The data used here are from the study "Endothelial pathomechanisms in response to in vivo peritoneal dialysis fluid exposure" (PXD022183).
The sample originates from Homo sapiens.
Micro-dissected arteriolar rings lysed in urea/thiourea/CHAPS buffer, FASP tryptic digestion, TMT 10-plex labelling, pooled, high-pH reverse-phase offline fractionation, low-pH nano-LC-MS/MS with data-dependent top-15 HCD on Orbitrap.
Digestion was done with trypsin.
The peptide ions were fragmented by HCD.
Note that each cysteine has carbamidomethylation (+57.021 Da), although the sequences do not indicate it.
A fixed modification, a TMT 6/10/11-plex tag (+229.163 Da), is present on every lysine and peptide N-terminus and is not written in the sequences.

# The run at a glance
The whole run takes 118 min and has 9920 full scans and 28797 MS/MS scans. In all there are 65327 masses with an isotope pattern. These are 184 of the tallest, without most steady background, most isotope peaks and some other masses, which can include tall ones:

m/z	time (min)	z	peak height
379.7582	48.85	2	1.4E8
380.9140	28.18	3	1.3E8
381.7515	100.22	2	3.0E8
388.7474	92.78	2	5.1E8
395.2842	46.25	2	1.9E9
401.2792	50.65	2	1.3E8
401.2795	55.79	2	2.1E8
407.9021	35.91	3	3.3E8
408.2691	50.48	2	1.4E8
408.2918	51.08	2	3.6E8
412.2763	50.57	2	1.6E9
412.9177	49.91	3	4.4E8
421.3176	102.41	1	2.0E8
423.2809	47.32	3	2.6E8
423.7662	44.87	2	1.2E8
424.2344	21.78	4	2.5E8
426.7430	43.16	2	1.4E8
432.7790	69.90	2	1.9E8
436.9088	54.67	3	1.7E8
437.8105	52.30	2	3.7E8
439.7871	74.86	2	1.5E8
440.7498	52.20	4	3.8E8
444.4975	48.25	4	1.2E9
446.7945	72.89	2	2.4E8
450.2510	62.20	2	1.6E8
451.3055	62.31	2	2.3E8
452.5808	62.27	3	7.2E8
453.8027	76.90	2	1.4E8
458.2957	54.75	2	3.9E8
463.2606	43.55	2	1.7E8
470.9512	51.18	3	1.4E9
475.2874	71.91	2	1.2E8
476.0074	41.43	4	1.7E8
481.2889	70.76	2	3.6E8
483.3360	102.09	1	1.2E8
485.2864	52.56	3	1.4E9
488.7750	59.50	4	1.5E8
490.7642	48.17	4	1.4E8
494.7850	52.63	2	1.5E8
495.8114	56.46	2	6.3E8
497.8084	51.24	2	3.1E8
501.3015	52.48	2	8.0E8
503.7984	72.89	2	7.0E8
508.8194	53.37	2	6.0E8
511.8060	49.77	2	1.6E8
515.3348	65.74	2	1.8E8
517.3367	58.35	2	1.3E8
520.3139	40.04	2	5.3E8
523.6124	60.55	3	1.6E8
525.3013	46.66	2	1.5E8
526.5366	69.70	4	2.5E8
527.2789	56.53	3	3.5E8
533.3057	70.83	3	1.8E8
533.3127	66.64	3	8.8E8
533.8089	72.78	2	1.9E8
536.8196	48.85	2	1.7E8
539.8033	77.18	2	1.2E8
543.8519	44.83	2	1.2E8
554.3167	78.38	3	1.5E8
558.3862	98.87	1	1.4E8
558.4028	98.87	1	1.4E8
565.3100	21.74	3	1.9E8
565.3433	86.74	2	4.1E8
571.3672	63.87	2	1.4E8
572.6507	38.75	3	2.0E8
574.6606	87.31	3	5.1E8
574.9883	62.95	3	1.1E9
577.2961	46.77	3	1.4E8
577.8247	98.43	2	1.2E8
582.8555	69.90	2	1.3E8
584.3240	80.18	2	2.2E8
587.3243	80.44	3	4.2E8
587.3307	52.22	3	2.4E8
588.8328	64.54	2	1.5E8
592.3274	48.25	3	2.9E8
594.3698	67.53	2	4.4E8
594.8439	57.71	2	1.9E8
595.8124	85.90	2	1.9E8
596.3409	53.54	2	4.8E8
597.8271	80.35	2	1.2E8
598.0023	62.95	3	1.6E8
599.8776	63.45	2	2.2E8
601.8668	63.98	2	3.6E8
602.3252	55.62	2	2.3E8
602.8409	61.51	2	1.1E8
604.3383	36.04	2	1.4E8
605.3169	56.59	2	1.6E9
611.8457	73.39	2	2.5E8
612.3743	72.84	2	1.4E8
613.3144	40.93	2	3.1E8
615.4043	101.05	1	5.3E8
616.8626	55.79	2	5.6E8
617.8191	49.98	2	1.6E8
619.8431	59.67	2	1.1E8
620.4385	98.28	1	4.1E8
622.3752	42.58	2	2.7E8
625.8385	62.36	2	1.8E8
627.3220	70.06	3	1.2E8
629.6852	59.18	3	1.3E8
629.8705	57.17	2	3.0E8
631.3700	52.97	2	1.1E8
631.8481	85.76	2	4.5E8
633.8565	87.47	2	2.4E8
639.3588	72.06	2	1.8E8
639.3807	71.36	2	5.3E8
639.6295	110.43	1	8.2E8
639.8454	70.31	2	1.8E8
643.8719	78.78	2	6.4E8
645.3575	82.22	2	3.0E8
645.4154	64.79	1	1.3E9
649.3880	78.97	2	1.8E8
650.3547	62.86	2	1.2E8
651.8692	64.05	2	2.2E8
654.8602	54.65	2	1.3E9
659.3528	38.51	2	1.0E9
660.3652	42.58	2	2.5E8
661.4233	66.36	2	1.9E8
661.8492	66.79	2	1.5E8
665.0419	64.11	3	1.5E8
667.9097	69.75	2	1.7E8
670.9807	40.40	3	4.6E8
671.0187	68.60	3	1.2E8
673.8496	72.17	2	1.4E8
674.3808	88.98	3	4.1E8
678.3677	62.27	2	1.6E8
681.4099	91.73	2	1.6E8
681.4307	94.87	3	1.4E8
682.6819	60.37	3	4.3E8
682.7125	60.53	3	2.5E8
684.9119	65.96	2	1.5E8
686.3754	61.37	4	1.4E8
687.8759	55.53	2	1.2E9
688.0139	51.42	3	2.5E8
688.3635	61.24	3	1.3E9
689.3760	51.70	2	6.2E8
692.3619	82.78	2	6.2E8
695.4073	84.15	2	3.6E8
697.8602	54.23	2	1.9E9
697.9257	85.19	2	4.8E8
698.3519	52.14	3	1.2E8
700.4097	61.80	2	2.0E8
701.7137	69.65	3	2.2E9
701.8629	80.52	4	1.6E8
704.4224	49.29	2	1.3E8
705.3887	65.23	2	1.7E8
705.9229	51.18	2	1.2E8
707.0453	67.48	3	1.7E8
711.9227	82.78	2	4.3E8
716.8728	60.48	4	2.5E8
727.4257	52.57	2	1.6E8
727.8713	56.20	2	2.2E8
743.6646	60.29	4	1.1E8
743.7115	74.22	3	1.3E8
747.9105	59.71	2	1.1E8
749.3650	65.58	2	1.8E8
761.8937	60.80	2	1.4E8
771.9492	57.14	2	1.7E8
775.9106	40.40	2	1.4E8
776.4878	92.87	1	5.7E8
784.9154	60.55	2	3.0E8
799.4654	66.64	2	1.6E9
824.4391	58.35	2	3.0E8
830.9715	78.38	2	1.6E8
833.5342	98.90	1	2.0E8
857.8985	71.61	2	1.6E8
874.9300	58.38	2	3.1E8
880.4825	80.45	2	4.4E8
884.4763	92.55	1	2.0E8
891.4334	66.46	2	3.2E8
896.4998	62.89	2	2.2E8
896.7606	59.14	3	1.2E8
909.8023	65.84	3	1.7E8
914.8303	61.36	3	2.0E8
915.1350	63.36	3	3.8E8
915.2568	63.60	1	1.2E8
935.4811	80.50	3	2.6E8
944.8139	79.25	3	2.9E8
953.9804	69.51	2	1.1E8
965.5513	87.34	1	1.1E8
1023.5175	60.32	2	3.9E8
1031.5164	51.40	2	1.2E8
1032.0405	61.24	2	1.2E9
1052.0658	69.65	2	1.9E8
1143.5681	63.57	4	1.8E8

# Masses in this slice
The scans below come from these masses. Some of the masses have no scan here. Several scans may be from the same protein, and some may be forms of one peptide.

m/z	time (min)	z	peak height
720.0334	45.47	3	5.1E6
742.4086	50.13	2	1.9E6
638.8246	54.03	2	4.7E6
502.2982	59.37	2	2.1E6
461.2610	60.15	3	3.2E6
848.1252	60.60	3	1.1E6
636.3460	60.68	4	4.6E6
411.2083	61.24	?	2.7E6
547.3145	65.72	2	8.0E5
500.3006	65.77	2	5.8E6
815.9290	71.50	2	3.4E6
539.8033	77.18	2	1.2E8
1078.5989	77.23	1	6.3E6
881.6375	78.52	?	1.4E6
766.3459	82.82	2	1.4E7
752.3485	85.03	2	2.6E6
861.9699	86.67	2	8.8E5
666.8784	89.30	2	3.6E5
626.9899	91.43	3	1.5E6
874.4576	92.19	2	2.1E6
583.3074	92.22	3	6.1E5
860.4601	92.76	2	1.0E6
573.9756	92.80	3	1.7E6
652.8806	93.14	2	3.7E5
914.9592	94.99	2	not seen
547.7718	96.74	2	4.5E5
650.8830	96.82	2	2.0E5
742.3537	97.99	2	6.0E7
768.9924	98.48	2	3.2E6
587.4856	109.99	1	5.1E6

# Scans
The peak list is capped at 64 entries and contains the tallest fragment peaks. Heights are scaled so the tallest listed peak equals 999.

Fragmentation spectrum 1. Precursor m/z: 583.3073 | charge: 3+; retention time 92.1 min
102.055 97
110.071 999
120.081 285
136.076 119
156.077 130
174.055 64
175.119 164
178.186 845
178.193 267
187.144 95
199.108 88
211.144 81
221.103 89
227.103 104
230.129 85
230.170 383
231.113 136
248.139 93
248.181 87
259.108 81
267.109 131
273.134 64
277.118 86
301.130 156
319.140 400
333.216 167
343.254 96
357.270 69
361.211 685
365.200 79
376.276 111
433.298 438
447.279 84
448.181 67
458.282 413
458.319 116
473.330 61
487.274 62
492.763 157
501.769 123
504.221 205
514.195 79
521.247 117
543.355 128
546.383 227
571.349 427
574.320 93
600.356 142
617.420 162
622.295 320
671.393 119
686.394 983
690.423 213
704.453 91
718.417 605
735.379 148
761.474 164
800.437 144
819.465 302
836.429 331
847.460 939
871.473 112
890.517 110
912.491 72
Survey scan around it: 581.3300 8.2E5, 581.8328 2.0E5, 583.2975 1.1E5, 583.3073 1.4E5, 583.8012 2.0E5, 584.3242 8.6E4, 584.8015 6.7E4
Call: LDIDPETITW(+31.99)QR
Match probability: 0.90
From: C-1-tetrahydrofolate synthase, cytoplasmic (MTHFD1, P11586)
Assignments: imm(E) 102.055, y1 175.119, tag ion 230.170, b1 343.254, TW(+31.99)Q internal 448.181, b2 458.282, y3-NH3 504.221, y3 521.247, y4 622.295, b4 686.394, y5 735.379, y6 836.429, b6 912.491

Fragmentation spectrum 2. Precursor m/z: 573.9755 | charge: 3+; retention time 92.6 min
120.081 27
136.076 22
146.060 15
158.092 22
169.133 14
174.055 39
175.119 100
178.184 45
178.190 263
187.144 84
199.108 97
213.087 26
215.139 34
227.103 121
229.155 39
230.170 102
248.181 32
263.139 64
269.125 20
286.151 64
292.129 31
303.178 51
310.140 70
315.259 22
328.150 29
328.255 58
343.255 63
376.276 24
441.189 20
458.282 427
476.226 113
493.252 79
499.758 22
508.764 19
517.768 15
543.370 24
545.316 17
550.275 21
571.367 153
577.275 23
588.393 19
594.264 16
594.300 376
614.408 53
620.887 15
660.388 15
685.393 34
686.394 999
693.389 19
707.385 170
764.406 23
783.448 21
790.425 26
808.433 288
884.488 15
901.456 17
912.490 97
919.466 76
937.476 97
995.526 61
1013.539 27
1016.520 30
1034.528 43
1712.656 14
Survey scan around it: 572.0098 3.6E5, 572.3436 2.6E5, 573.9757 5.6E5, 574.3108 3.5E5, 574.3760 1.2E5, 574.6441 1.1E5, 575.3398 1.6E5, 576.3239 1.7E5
Against scan 1, the neutral mass is about 28.00 Da lighter. Shared peaks include scan 1's b1, b2, b4, b6 and y1. Moved by the same mass: scan 1's y3 to 493.252, y4 to 594.300, y5 to 707.385, y6 to 808.433.
Call: LDIDPETITW(+3.99)QR
Match probability: 0.90
From: C-1-tetrahydrofolate synthase, cytoplasmic (MTHFD1, P11586)
Assignments: y1-NH3 158.092, y1 175.119, TI-CO internal 187.144, PE-CO internal 199.108, DP internal 213.087, TI internal 215.139, PE internal 227.103, tag ion 230.170, y2-NH3 286.151, TW(+3.99) internal 292.129, y2 303.178, PET-H2O internal 310.140, a1 315.259, PET internal 328.150, b1 343.255, b2 458.282, y3-NH3 476.226, y3 493.252, y8-H2O^2 508.764, y8^2 517.768, a3 543.370, b3 571.367, y4-NH3 577.275, y4 594.300, b4 686.394, y5 707.385, b5 783.448, y6-H2O 790.425, y6 808.433, b6 912.490, y7-H2O 919.466, y7 937.476, b7-H2O 995.526, b7 1013.539, y8-H2O 1016.520, y8 1034.528

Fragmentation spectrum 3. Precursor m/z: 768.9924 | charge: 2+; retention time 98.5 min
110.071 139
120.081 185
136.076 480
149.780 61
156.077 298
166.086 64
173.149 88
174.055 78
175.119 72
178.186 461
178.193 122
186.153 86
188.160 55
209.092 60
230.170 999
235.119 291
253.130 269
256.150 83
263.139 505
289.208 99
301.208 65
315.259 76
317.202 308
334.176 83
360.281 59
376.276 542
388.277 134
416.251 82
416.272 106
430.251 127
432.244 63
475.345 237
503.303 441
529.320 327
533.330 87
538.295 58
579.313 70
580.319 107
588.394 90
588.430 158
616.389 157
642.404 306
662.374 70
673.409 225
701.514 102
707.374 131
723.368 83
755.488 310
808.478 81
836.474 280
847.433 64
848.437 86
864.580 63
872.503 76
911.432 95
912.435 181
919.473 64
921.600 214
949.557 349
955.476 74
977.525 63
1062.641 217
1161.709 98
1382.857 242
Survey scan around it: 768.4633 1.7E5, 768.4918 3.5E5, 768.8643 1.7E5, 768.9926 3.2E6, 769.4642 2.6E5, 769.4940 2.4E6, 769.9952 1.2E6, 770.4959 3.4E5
Call: SVSIGYLLVK
Match probability: 0.99
From: Collagen alpha-2(IV) chain (COL4A2, P08572)
Assignments: imm(Y) 136.076, tag ion 230.170, a1 289.208, b1 317.202, IGY internal 334.176, y1 376.276, a2 388.277, b2 416.272, y2 475.345, b3 503.303, a4 588.394, y3 588.430, b4 616.389, b5 673.409, y4 701.514, a6 808.478, b6 836.474, y5 864.580, y6 921.600, b7 949.557, b8 1062.641, b9 1161.709

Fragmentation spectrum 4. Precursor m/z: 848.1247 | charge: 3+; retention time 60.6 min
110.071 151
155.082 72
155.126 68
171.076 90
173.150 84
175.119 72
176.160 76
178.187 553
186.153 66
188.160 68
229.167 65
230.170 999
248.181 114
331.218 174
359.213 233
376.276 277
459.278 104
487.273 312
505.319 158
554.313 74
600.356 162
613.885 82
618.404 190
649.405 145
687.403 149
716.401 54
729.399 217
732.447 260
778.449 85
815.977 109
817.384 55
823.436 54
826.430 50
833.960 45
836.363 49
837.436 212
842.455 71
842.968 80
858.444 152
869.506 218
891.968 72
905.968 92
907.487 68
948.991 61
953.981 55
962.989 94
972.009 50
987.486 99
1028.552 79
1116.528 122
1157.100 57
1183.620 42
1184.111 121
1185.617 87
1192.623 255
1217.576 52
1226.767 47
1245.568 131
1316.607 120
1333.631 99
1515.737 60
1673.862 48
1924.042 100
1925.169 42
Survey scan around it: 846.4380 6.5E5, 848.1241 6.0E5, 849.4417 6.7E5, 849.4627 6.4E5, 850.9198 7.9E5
Call: EQLEEEEEAKHNLEK
Match probability: 0.99
From: Myosin-9 (MYH9, P35579)
Assignments: imm(H) 110.071, tag ion 230.170, a1 331.218, b1 359.213, y1 376.276, a2 459.278, b2 487.273, y2 505.319, b3 600.356, y6^2 613.885, y3 618.404, y7^2 649.405, b4 729.399, y4 732.447, y9^2 778.449, y10-H2O^2 833.960, b10^2 837.436, prec-NH3^3 842.455, y10^2 842.968, b5 858.444, y5 869.506, b11^2 905.968, y11^2 907.487, b12-H2O^2 953.981, b12^2 962.989, y12^2 972.009, b6 987.486, y13^2 1028.552, b7 1116.528, a8 1217.576, y6 1226.767, b8 1245.568, b9 1316.607, b10 1673.862

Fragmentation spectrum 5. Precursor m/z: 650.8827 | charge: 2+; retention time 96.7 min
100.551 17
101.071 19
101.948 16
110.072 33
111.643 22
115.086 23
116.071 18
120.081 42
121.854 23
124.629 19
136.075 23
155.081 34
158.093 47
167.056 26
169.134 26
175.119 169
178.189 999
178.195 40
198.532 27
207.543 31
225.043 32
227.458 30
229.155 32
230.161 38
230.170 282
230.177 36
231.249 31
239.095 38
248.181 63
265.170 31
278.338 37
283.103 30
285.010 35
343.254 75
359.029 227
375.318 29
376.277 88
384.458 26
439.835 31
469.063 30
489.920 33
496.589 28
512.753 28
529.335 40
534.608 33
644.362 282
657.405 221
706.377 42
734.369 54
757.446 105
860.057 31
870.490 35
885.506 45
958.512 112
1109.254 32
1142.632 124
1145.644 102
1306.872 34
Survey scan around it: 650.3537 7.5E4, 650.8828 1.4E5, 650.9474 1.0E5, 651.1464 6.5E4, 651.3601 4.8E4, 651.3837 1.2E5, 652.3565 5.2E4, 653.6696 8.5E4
Call: LWDLQQLR
Match probability: 0.95
From: Interferon-induced 35 kDa protein (IFI35, P80217)
Assignments: imm(Q) 101.071, y1-NH3 158.093, y1 175.119, tag ion 230.170, b1 343.254, b2 529.335, b3 644.362, y5 657.405, b4 757.446, b5 885.506, y7 958.512

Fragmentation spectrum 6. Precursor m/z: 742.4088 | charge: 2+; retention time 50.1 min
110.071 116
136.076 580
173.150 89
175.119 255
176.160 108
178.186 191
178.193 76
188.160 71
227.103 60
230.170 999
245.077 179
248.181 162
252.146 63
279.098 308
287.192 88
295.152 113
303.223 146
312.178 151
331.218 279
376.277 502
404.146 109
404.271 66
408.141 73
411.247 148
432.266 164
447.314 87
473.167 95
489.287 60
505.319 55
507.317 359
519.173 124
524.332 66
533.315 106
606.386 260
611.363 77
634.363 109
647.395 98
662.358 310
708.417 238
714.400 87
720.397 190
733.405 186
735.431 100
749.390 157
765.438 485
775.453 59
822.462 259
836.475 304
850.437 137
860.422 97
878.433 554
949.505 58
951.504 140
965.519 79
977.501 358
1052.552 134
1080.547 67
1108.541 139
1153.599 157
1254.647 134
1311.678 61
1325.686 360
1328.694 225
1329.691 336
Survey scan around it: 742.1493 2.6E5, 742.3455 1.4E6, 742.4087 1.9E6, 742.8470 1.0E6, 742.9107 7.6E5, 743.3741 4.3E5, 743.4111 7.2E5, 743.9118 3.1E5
Call: TTTESEVMK
Match probability: 0.99
From: C-1-tetrahydrofolate synthase, cytoplasmic (MTHFD1, P11586)
Assignments: tag ion 230.170, a1 303.223, b1 331.218, y1 376.277, a2 404.271, b2 432.266, a3 505.319, y2 507.317, b3 533.315, y3 606.386, a4 634.363, b4 662.358, prec-H2O^2 733.405, y4 735.431, b5 749.390, y5 822.462, a6 850.437, b6-H2O 860.422, b6 878.433, a7 949.505, y6 951.504, b7 977.501, y7 1052.552, a8 1080.547, b8 1108.541, y8 1153.599

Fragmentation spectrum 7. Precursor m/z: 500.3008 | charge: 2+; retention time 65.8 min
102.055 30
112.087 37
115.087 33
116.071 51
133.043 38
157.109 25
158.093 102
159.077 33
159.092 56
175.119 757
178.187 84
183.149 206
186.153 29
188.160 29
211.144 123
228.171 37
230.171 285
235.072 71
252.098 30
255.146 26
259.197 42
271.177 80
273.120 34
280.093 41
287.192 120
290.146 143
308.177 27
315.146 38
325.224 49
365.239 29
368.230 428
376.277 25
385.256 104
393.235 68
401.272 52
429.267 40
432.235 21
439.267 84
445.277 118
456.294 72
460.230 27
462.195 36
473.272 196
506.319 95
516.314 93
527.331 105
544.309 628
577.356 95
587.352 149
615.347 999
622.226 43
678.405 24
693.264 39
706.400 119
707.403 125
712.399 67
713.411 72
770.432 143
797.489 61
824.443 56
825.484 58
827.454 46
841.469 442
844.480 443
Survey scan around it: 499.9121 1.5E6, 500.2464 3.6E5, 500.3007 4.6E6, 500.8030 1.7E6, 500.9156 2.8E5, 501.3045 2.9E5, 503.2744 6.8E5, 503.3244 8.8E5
Call: GWAAPIR
Match probability: 0.99
From: Haloacid dehalogenase-like hydrolase domain-containing 5 (HDHD5, Q9BXW7)
Assignments: imm(R-NH3) 112.087, y1-H2O 157.109, y1-NH3 158.093, imm(W) 159.092, y1 175.119, PI-CO internal 183.149, PI internal 211.144, tag ion 230.171, a1 259.197, y2-NH3 271.177, b1 287.192, y3-NH3 368.230, y3 385.256, y4-NH3 439.267, a2 445.277, y4 456.294, b2 473.272, a3 516.314, y5 527.331, b3 544.309, a4 587.352, b4 615.347, b5 712.399, y6 713.411, a6 797.489, b6 825.484
Probably mixed in: YLAEVACGDDR (3+, m/z 499.91): y2 290.146, y4 462.195, b2 506.319, b3 577.356, y5 622.226, y6 693.264, b4 706.400

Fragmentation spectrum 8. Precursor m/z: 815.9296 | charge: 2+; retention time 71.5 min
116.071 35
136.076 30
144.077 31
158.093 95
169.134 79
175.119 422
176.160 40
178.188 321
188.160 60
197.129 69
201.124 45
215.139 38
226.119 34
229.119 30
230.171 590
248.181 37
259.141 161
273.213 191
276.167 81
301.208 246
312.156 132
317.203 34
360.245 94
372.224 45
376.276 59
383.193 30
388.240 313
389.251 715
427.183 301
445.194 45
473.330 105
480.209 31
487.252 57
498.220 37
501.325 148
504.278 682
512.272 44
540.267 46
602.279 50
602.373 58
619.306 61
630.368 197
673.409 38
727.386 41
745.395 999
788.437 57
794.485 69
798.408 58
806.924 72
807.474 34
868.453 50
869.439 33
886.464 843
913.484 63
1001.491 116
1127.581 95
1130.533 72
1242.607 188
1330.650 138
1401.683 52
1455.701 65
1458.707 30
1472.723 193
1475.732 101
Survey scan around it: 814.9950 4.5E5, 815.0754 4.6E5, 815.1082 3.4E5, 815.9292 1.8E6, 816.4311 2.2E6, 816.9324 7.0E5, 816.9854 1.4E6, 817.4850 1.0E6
Call: ASLEDAPVDDLTR
Match probability: 0.95
From: Zinc finger CCCH-type antiviral protein 1 (ZC3HAV1, Q7Z2W4)
Assignments: y1-NH3 158.093, PV-CO internal 169.134, y1 175.119, PV internal 197.129, SL internal 201.124, LT internal 215.139, DL internal 229.119, tag ion 230.171, y2-NH3 259.141, a1 273.213, y2 276.167, b1 301.208, PVD internal 312.156, a2 360.245, y3-NH3 372.224, DAPV internal 383.193, b2 388.240, y3 389.251, PVDD internal 427.183, SLED internal 445.194, a3 473.330, y4-NH3 487.252, b3 501.325, y4 504.278, PVDDL internal 540.267, y5-NH3 602.279, a4 602.373, y5 619.306, b4 630.368, b5-H2O 727.386, b5 745.395, prec-H2O^2 806.924, y8-H2O 868.453, y8-NH3 869.439, y8 886.464, b7 913.484, y9 1001.491, b9 1127.581, y10 1130.533, b10 1242.607, y12 1330.650

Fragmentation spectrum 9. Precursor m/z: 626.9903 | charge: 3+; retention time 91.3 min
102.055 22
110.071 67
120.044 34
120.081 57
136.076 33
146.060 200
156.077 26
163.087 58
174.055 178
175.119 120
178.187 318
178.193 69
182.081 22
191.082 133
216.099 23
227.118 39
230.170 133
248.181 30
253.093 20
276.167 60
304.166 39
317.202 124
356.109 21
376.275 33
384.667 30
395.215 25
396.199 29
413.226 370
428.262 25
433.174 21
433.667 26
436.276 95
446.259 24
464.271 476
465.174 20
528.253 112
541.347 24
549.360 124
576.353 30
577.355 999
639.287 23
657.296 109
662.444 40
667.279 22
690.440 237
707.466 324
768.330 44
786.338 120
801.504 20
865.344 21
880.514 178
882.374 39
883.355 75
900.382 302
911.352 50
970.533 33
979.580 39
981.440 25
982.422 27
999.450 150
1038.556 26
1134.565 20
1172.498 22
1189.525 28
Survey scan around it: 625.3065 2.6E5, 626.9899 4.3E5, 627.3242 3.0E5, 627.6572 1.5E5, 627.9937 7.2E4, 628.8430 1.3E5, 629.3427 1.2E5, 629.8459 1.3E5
Call: SFLIW(+3.99)VNEEDHTR
Match probability: 0.90
From: Creatine kinase U-type, mitochondrial (CKMT1A, P12532)
Assignments: imm(E) 102.055, imm(H) 110.071, imm(F) 120.081, y1 175.119, tag ion 230.170, DH internal 253.093, y2 276.167, IW(+3.99) internal 304.166, b1 317.202, y6-H2O^2 384.667, y3-H2O 395.215, y3-NH3 396.199, y3 413.226, a2 436.276, b2-H2O 446.259, b2 464.271, y4 528.253, a3 549.360, b3 577.355, y5-H2O 639.287, y5 657.296, a4 662.444, b4 690.440, y6-H2O 768.330, y6 786.338, b5 880.514, y7-H2O 882.374, y7-NH3 883.355, y7 900.382, b6 979.580, y8-H2O 981.440, y8-NH3 982.422, y8 999.450, y9-NH3 1172.498, y9 1189.525

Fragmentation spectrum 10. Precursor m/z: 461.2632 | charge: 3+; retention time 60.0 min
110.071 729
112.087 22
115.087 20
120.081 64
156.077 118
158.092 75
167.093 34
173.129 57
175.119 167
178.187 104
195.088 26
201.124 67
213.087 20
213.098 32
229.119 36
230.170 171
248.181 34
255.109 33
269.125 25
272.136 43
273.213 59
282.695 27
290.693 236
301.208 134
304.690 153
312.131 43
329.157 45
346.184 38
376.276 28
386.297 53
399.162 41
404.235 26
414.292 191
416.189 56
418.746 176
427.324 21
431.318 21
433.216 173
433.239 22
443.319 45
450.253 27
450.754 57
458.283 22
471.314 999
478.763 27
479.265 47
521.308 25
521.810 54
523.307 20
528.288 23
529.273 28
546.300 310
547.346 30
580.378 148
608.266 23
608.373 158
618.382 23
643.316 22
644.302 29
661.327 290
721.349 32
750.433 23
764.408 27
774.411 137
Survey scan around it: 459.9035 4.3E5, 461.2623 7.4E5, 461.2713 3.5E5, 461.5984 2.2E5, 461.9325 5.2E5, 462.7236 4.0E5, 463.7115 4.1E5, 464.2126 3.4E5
Call: ALGHLDLSGNR
Match probability: 0.99
From: Leucine-rich alpha-2-glycoprotein (LRG1, P02750)
Assignments: imm(H) 110.071, imm(R-NH3) 112.087, y1-NH3 158.092, GH-CO internal 167.093, LS-CO internal 173.129, y1 175.119, GH internal 195.088, LS internal 201.124, LD internal 229.119, tag ion 230.170, y2-NH3 272.136, a1 273.213, b1 301.208, b4^2 304.690, y3-NH3 329.157, y3 346.184, a2 386.297, b2 414.292, y4-NH3 416.189, b6^2 418.746, y4 433.216, a3 443.319, b3 471.314, HLDL internal 479.265, y5-H2O 528.288, y5-NH3 529.273, y5 546.300, a4 580.378, b4 608.373, y6-H2O 643.316, y6-NH3 644.302, y6 661.327, y7 774.411

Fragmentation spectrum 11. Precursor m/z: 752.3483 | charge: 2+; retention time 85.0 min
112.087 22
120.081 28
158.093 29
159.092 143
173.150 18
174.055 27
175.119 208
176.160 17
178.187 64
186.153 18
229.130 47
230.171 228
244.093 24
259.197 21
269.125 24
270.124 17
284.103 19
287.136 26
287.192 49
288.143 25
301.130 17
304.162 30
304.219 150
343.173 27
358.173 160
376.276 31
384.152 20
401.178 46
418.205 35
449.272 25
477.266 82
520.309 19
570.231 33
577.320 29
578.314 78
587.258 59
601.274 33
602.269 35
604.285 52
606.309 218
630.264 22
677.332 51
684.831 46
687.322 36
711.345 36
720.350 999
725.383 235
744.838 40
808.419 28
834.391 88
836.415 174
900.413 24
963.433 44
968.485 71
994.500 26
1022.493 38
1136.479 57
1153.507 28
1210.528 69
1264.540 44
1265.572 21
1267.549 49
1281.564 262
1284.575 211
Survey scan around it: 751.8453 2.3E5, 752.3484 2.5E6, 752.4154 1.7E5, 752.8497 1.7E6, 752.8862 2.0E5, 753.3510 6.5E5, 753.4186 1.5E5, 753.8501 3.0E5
Call: GW(+3.99)EFM(+15.99)WNER
Match probability: 0.90
From: Creatine kinase U-type, mitochondrial (CKMT1A, P12532) (or a close relative)
Assignments: imm(R-NH3) 112.087, imm(F) 120.081, y1-NH3 158.093, imm(W) 159.092, y1 175.119, tag ion 230.171, a1 259.197, y2-NH3 287.136, b1 287.192, y2 304.162, y3-NH3 401.178, y3 418.205, a2 449.272, b2 477.266, a3 578.314, y4-NH3 587.258, y4 604.285, b3 606.309, y5-CH4SO 687.322, prec-CH4SO^2 720.350, y6-CH4SO 834.391, b5-CH4SO 836.415, b5 900.413, y7-CH4SO 963.433, b6-CH4SO 1022.493, y8-CH4SO 1153.507, b8-CH4SO 1265.572

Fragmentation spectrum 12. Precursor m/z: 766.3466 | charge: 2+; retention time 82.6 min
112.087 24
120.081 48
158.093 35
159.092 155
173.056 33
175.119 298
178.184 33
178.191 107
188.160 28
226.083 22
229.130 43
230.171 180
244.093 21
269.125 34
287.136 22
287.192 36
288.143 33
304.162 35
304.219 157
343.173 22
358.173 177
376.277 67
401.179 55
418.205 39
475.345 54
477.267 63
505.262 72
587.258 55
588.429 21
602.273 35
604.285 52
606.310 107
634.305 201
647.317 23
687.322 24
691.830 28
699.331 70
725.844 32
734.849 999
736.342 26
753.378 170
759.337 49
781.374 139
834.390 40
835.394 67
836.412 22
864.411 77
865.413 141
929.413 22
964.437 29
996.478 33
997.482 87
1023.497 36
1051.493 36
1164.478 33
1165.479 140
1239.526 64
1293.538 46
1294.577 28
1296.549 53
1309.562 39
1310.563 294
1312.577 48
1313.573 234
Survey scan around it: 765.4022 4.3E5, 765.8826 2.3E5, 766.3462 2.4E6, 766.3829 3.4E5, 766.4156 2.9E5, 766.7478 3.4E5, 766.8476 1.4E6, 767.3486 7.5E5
Relative to scan 11, this peptide measures about 28.00 Da heavier. Shared peaks include scan 11's b1, y1, y2, y3 and y4. Shifted by that mass: that scan's b2 to 505.262, b3 to 634.305.
Call: GW(+31.99)EFM(+15.99)WNER
Match probability: 0.90
From: Creatine kinase U-type, mitochondrial (CKMT1A, P12532) (or a close relative)
Assignments: imm(R-NH3) 112.087, imm(F) 120.081, y1-NH3 158.093, imm(W) 159.092, y1 175.119, tag ion 230.171, y2-NH3 287.136, b1 287.192, y2 304.162, y3-NH3 401.179, y3 418.205, a2 477.267, b2 505.262, y4-NH3 587.258, y4 604.285, a3 606.310, b3 634.305, y5-CH4SO 687.322, a4 753.378, b4 781.374, y6-CH4SO 834.390, b5-CH4SO 864.411

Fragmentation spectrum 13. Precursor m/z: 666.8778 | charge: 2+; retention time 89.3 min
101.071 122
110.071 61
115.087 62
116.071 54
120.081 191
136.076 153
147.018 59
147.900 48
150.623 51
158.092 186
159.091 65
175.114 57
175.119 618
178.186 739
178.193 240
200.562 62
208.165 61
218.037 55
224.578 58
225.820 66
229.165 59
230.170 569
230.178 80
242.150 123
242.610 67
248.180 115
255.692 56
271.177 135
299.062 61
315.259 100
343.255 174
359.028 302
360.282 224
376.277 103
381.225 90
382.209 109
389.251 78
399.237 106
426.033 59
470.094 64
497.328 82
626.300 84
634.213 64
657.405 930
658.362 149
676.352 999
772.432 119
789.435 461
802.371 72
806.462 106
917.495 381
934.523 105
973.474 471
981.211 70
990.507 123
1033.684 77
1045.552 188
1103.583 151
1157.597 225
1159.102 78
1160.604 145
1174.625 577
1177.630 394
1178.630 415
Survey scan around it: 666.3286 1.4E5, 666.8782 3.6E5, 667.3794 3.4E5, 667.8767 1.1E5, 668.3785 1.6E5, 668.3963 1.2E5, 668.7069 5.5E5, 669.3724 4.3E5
Compared with scan 5, the neutral mass is about 31.99 Da heavier. Shared peaks include scan 5's b1, y1 and y5. Shifted by that mass: that scan's b3 to 676.352, b4 to 789.435, b5 to 917.495, y7 to 990.507.
Call: LW(+31.99)DLQQLR
Match probability: 0.90
From: Interferon-induced 35 kDa protein (IFI35, P80217)
Assignments: imm(Q) 101.071, y1-NH3 158.092, imm(W) 159.091, y1 175.119, tag ion 230.170, LQ internal 242.150, y2-NH3 271.177, a1 315.259, b1 343.255, y3-NH3 399.237, y5 657.405, prec-NH3^2 658.362, b3 676.352, y6 772.432, b4 789.435, b5 917.495, y7-NH3 973.474, y7 990.507, b6 1045.552

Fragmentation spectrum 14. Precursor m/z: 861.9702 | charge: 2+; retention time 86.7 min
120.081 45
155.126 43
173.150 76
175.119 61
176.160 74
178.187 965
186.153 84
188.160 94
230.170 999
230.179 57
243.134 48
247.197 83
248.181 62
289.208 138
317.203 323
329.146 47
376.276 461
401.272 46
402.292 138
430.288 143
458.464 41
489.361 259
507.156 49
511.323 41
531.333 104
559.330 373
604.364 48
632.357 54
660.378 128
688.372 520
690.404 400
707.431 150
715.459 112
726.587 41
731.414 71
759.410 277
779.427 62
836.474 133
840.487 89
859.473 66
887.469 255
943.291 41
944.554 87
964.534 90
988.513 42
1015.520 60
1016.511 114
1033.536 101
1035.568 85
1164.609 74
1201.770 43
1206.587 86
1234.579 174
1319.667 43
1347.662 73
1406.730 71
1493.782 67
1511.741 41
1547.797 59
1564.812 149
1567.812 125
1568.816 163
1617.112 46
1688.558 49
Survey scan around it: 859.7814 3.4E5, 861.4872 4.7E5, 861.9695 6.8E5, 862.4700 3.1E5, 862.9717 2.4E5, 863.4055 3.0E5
Call: SLEEAQEW(+31.99)LK
Match probability: 0.90
From: Ethylmalonyl-CoA decarboxylase (ECHDC1, Q9NTX5)
Assignments: tag ion 230.170, LE internal 243.134, a1 289.208, b1 317.203, EAQ internal 329.146, y1 376.276, a2 402.292, b2 430.288, y2 489.361, a3 531.333, b3 559.330, a4 660.378, b4 688.372, y3-NH3 690.404, y3 707.431, a5 731.414, b5 759.410, y4 836.474, a6 859.473, b6 887.469, y5 964.534, a7 988.513, b7 1016.511, y6 1035.568, y7 1164.609, a8 1206.587, b8 1234.579, a9 1319.667, b9 1347.662, y9 1406.730

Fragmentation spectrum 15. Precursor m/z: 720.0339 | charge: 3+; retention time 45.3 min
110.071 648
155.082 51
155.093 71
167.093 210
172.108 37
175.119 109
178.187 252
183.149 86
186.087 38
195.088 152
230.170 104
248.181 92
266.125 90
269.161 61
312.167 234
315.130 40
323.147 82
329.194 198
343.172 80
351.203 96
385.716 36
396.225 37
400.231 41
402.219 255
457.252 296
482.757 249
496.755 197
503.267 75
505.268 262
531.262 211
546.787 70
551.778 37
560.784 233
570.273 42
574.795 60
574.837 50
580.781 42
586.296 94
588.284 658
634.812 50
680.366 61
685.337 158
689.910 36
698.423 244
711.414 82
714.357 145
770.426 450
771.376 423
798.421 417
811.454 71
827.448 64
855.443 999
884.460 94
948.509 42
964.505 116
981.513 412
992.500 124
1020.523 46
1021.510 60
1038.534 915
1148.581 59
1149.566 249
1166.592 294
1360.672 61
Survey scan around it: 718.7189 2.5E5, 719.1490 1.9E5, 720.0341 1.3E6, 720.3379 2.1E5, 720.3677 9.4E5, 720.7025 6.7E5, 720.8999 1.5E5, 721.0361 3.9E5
Call: GDEGPIGHQGPIGQEGAPGR
Match probability: 0.99
From: Collagen alpha-2(IV) chain (COL4A2, P08572)
Assignments: imm(H) 110.071, GP internal 155.082, GH-CO internal 167.093, y1 175.119, QG internal 186.087, GH internal 195.088, tag ion 230.170, HQ internal 266.125, y3-NH3 312.167, GQE internal 315.130, GHQ internal 323.147, y3 329.194, QGPI internal 396.225, y4 400.231, b2 402.219, y5 457.252, b8^2 496.755, a3 503.267, b3 531.262, b9-H2O^2 551.778, b9^2 560.784, b4-H2O 570.273, y12-H2O^2 574.795, b10-NH3^2 580.781, y6 586.296, b4 588.284, b5 685.337, y7 714.357, a6 770.426, y8 771.376, b6 798.421, a7 827.448, b7 855.443, y9 884.460, a8 964.505, y10 981.513, b8 992.500, y11-H2O 1020.523, y11-NH3 1021.510, y11 1038.534, y12-H2O 1148.581, y12-NH3 1149.566, y12 1166.592, y14 1360.672

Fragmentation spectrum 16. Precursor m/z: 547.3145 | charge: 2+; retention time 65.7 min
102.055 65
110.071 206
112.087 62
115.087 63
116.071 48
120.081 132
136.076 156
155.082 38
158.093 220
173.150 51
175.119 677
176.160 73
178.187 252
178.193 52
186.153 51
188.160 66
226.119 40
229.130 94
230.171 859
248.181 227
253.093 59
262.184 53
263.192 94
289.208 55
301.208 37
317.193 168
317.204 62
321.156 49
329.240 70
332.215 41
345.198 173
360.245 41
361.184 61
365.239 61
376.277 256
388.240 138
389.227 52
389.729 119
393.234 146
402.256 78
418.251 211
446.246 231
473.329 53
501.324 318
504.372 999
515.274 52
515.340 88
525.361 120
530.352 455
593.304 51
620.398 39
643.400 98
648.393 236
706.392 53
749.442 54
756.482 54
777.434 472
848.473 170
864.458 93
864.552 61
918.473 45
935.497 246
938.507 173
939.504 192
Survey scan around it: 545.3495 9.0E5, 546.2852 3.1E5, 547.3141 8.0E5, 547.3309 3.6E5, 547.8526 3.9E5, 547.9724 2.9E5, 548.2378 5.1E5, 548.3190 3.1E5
Call: SALFEAAR
Match probability: 0.99
From: Huntingtin (HTT, P42858)
Assignments: imm(E) 102.055, imm(R-NH3) 112.087, imm(F) 120.081, y1-NH3 158.093, y1 175.119, y2-NH3 229.130, tag ion 230.171, a1 289.208, y3 317.193, b1 317.204, a2 360.245, b2 388.240, a3 473.329, b3 501.324, y5 593.304, a4 620.398, b4 648.393, y6 706.392, a5 749.442, b5 777.434, b6 848.473

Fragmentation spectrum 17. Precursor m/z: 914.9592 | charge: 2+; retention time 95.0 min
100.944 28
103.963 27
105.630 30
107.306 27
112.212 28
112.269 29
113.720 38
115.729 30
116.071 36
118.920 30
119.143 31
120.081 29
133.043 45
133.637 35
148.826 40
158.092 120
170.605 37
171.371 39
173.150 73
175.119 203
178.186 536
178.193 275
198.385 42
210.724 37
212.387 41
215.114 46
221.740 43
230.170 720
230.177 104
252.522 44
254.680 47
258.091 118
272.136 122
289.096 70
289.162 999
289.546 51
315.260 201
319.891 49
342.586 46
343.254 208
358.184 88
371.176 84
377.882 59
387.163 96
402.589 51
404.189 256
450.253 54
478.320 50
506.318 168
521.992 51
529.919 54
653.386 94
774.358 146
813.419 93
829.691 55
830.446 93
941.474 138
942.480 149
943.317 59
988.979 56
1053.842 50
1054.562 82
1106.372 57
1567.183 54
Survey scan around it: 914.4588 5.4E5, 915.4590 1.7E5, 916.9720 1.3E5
Call: IYFCQIPCLN(+0.98)GGR at M+1
Match probability: 0.90
From: Latent-transforming growth factor beta-binding protein 2 (LTBP2, Q14767)
Assignments: imm(F) 120.081, imm(C(cam)) 133.043, y1-NH3 158.092, y1 175.119, y2-NH3 215.114, tag ion 230.170, PC internal 258.091, y3-NH3 272.136, CQ internal 289.096, y3 289.162, a1 315.260, b1 343.254, IPC internal 371.176, y4-NH3 387.163, y4 404.189, a2 478.320, b2 506.318, b3 653.386, y7 774.358, b4 813.419, b5 941.474, b5 M+1 942.480, b6 1054.562

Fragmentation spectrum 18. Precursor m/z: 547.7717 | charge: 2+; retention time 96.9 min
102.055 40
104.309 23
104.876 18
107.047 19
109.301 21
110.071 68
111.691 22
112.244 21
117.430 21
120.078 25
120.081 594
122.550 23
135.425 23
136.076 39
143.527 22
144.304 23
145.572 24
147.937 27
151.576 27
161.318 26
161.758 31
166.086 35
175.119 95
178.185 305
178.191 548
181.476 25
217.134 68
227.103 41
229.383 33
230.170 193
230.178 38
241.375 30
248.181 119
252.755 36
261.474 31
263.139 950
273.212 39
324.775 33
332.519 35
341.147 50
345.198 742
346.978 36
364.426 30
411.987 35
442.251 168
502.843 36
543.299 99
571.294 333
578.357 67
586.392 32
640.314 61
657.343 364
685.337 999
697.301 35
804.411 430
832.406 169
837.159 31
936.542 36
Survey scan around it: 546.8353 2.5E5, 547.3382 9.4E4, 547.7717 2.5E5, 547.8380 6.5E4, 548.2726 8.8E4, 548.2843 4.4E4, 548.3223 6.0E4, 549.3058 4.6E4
Call: DPENFPF
Match probability: 0.95
From: Ras-related protein Rab-7a (RAB7A, P51149)
Assignments: imm(E) 102.055, imm(F) 120.081, y1 166.086, PE internal 227.103, tag ion 230.170, y2 263.139, PEN internal 341.147, b1 345.198, b2 442.251, a3 543.299, b3 571.294, a4 657.343, b4 685.337, a5 804.411, b5 832.406

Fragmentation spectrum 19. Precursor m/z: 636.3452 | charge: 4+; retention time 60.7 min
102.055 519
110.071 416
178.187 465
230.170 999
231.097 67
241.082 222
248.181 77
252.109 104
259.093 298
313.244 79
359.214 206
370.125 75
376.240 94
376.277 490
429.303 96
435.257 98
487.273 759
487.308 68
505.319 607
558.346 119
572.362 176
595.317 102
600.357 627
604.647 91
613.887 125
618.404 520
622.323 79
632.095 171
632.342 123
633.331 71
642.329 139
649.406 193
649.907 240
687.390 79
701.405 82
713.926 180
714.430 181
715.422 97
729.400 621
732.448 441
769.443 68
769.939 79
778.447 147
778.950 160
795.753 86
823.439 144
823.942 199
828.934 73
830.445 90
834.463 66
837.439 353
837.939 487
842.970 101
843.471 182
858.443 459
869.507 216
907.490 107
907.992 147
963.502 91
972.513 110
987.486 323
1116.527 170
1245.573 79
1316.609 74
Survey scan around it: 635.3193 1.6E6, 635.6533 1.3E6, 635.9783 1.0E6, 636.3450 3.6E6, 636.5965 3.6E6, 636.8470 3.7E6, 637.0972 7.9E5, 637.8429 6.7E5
Same neutral mass as scan 4, in a different charge state and at about the same time. The peaks in common include that scan's y3, y4, y5, y6^2, y7^2, y9^2, y10^2 and y11^2.
Call: EQLEEEEEAKHNLEK
Match probability: 0.99
From: Myosin-9 (MYH9, P35579)
Assignments: imm(E) 102.055, imm(H) 110.071, tag ion 230.170, EE-CO internal 231.097, EE-H2O internal 241.082, HN internal 252.109, EE internal 259.093, b1 359.214, y1 376.277, AK internal 429.303, y5^2 435.257, b2 487.273, y2-H2O 487.308, y2 505.319, EAK internal 558.346, a3 572.362, b3 600.357, y6^2 613.887, y3 618.404, prec-NH3^4 632.095, prec-NH3^4 M+1 632.342, b12^3 642.329, y7^2 649.406, y7^2 M+1 649.907, EEAK internal 687.390, a4 701.405, y8^2 713.926, y8^2 M+1 714.430, y4-NH3 715.422, b4 729.400, y4 732.448, y9-H2O^2 769.443, y9-NH3^2 769.939, y9^2 778.447, y9^2 M+1 778.950, a5 830.445, y10-NH3^2 834.463, b10^2 837.439, b10^2 M+1 837.939, y10^2 842.970, y10^2 M+1 843.471, b5 858.443, y5 869.507, y11^2 907.490, y11^2 M+1 907.992, y12-NH3^2 963.502, b6 987.486, b7 1116.527, b8 1245.573, b9 1316.609

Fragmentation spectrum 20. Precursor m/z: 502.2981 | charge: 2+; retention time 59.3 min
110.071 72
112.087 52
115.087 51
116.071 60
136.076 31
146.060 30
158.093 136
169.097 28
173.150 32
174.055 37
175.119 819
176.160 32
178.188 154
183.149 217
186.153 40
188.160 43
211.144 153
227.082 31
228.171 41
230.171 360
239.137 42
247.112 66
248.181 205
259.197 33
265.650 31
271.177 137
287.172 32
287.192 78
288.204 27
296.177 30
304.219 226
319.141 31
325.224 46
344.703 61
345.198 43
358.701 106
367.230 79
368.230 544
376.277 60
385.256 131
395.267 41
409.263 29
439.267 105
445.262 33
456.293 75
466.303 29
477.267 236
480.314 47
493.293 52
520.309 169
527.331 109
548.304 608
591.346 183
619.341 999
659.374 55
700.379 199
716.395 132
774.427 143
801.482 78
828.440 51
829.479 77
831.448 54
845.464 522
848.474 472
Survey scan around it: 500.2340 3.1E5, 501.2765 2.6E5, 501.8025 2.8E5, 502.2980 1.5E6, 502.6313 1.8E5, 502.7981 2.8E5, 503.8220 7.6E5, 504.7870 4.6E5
Compared with scan 7, this peptide measures about 3.99 Da heavier. The peaks in common include that scan's b1, y1, y3, y4 and y5. Moved by the same mass: scan 7's b2 to 477.267, b3 to 548.304, b4 to 619.341, b5 to 716.395, b6 to 829.479.
Call: GW(+3.99)AAPIR
Match probability: 0.90
From: Haloacid dehalogenase-like hydrolase domain-containing 5 (HDHD5, Q9BXW7)
Assignments: imm(R-NH3) 112.087, y1-NH3 158.093, AP internal 169.097, y1 175.119, PI-CO internal 183.149, PI internal 211.144, tag ion 230.171, a1 259.197, y2-NH3 271.177, b1 287.192, y2 288.204, y3-NH3 368.230, y3 385.256, y4-NH3 439.267, y4 456.293, b2 477.267, prec-H2O^2 493.293, a3 520.309, y5 527.331, b3 548.304, a4 591.346, b4 619.341, y6-NH3 700.379, b5 716.395, a6 801.482, b6 829.479

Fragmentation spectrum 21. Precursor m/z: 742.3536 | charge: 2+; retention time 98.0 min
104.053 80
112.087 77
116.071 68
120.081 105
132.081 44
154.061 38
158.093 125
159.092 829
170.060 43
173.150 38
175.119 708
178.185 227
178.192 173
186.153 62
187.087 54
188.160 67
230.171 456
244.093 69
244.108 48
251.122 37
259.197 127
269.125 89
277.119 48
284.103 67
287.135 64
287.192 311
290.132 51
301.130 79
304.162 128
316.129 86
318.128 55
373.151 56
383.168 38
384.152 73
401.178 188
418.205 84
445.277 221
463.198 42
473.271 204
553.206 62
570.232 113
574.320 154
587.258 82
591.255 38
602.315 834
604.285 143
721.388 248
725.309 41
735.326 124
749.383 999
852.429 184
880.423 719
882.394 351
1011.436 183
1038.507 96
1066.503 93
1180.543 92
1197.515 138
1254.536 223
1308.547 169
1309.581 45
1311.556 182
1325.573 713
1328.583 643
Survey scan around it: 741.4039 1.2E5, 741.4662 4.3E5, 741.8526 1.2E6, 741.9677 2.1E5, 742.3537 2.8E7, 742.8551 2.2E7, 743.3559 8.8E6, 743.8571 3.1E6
Against scan 11, the neutral mass is about 19.99 Da lighter. The peaks in common include that scan's b1, y1, y2, y3 and y4. Moved by the same mass: that scan's b5 to 880.423.
Call: GWEFMWNER
Match probability: 0.99
From: Creatine kinase U-type, mitochondrial (CKMT1A, P12532) (or a close relative)
Assignments: imm(M) 104.053, imm(R-NH3) 112.087, imm(F) 120.081, y1-NH3 158.093, imm(W) 159.092, y1 175.119, tag ion 230.171, NE internal 244.093, a1 259.197, EF internal 277.119, y2-NH3 287.135, b1 287.192, MW-CO internal 290.132, WN internal 301.130, y2 304.162, WE internal 316.129, MW internal 318.128, y3-NH3 401.178, y3 418.205, a2 445.277, WEF internal 463.198, b2 473.271, a3 574.320, y4-NH3 587.258, b3 602.315, y4 604.285, a4 721.388, y5 735.326, b4 749.383, a5 852.429, b5 880.423, y6 882.394, y7 1011.436, a6 1038.507, b6 1066.503, b7 1180.543, y8 1197.515, b8 1309.581

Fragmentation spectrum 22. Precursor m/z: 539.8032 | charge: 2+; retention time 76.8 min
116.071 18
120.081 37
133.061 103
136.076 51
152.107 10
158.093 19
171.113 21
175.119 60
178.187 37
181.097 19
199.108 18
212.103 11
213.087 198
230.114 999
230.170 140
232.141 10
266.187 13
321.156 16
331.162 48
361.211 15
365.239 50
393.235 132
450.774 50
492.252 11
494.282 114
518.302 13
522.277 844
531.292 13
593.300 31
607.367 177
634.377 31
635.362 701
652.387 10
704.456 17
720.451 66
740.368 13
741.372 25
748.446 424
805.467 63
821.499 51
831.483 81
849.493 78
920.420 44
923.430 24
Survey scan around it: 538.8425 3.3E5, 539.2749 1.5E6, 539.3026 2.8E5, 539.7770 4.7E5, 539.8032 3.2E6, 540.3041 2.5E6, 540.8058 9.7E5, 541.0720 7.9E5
Call: YEILTPN
Match probability: 0.99
From: Myosin-9 (MYH9, P35579) (or a close relative)
Assignments: y1 133.061, imm(Y) 136.076, TP-CO internal 171.113, TP-H2O internal 181.097, TP internal 199.108, y2-H2O 212.103, y2-NH3 213.087, y2 230.114, tag ion 230.170, y3 331.162, a1 365.239, b1 393.235, a2 494.282, b2 522.277, prec-NH3^2 531.292, a3 607.367, b3 635.362, a4 720.451, b4 748.446, a5 821.499, b5-H2O 831.483, b5 849.493

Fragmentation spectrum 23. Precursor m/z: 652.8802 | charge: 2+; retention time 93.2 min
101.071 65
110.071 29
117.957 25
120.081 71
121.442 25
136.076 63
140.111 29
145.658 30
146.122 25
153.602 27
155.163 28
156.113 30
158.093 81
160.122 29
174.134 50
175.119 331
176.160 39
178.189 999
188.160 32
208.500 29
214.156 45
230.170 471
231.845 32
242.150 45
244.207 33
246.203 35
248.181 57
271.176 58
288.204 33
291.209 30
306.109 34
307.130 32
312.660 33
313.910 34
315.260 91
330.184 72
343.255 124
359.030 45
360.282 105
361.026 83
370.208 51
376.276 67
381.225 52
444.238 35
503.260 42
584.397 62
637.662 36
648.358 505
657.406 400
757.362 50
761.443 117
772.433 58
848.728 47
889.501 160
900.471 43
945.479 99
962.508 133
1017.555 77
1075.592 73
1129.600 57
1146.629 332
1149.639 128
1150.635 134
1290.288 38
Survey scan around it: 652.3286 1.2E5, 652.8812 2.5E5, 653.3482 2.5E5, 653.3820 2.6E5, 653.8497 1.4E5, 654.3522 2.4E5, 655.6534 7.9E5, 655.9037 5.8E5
Compared with scan 5, this peptide measures about 3.99 Da heavier. Shared peaks include that scan's b1, y1 and y5. Shifted by that mass: that scan's b3 to 648.358, b4 to 761.443, b5 to 889.501, y7 to 962.508.
Call: LW(+3.99)DLQQLR
Match probability: 0.90
From: Interferon-induced 35 kDa protein (IFI35, P80217)
Assignments: imm(Q) 101.071, y1-NH3 158.093, y1 175.119, tag ion 230.170, y2-NH3 271.176, y2 288.204, a1 315.260, b1 343.255, LQQ internal 370.208, b3 648.358, y5 657.406, b4 761.443, y6 772.433, b5 889.501, y7-NH3 945.479, y7 962.508, b6 1017.555

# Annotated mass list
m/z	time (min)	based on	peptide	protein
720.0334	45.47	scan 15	GDEGPIGHQGPIGQEGAPGR	COL4A2
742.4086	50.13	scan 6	TTTESEVMK	MTHFD1
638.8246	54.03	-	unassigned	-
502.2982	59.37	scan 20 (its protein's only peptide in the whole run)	GW(+3.99)AAPIR	HDHD5 (rests on one peptide)
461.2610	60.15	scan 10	ALGHLDLSGNR	LRG1
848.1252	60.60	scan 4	EQLEEEEEAKHNLEK	MYH9
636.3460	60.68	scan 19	EQLEEEEEAKHNLEK	MYH9
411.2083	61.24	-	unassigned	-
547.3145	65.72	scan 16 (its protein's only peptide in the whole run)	SALFEAAR	HTT (rests on one peptide)
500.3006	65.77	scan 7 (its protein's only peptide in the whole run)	GWAAPIR	HDHD5 (rests on one peptide)
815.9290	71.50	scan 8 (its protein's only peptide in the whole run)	ASLEDAPVDDLTR	ZC3HAV1 (rests on one peptide)
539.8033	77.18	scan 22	YEILTPN	MYH9 (or a close relative)
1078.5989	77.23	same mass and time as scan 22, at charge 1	YEILTPN	MYH9 (or a close relative)
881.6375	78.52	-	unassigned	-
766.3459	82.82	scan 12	GW(+31.99)EFM(+15.99)WNER	CKMT1A (or a close relative)
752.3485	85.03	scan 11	GW(+3.99)EFM(+15.99)WNER	CKMT1A (or a close relative)
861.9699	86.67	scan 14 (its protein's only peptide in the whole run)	SLEEAQEW(+31.99)LK	ECHDC1 (rests on one peptide)
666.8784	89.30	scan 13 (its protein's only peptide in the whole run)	LW(+31.99)DLQQLR	IFI35 (rests on one peptide)
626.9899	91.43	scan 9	SFLIW(+3.99)VNEEDHTR	CKMT1A
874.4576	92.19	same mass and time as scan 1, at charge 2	LDIDPETITW(+31.99)QR	MTHFD1
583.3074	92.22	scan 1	LDIDPETITW(+31.99)QR	MTHFD1
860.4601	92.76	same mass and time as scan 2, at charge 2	LDIDPETITW(+3.99)QR	MTHFD1
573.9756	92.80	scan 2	LDIDPETITW(+3.99)QR	MTHFD1
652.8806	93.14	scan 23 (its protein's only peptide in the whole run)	LW(+3.99)DLQQLR	IFI35 (rests on one peptide)
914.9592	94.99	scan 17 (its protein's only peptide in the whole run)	IYFCQIPCLN(+0.98)GGR at M+1	LTBP2 (rests on one peptide)
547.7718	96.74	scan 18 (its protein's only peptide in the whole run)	DPENFPF	RAB7A (rests on one peptide)
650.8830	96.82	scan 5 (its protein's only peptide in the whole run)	LWDLQQLR	IFI35 (rests on one peptide)
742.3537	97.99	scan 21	GWEFMWNER	CKMT1A (or a close relative)
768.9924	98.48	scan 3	SVSIGYLLVK	COL4A2
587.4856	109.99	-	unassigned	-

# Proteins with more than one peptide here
- Scans 1, 2 and 6: 2 peptides of C-1-tetrahydrofolate synthase, cytoplasmic (MTHFD1, P11586). These scans cover residues 75-83 and 521-532 of its 935 residues.
- Scans 3 and 15: 2 peptides of Collagen alpha-2(IV) chain (COL4A2, P08572). These scans cover residues 1453-1472 and 1485-1494 of its 1712 residues.
- Scans 4, 19 and 22: 2 peptides of Myosin-9 (MYH9, P35579). These scans cover residues 721-727 and 1343-1357 of its 1960 residues. 1 of the peptides could also come from a close relative.
- Scans 9, 11, 12 and 21: 2 peptides of Creatine kinase U-type, mitochondrial (CKMT1A, P12532). These scans cover residues 257-269 and 301-309 of its 417 residues. 1 of the peptides could also come from a close relative.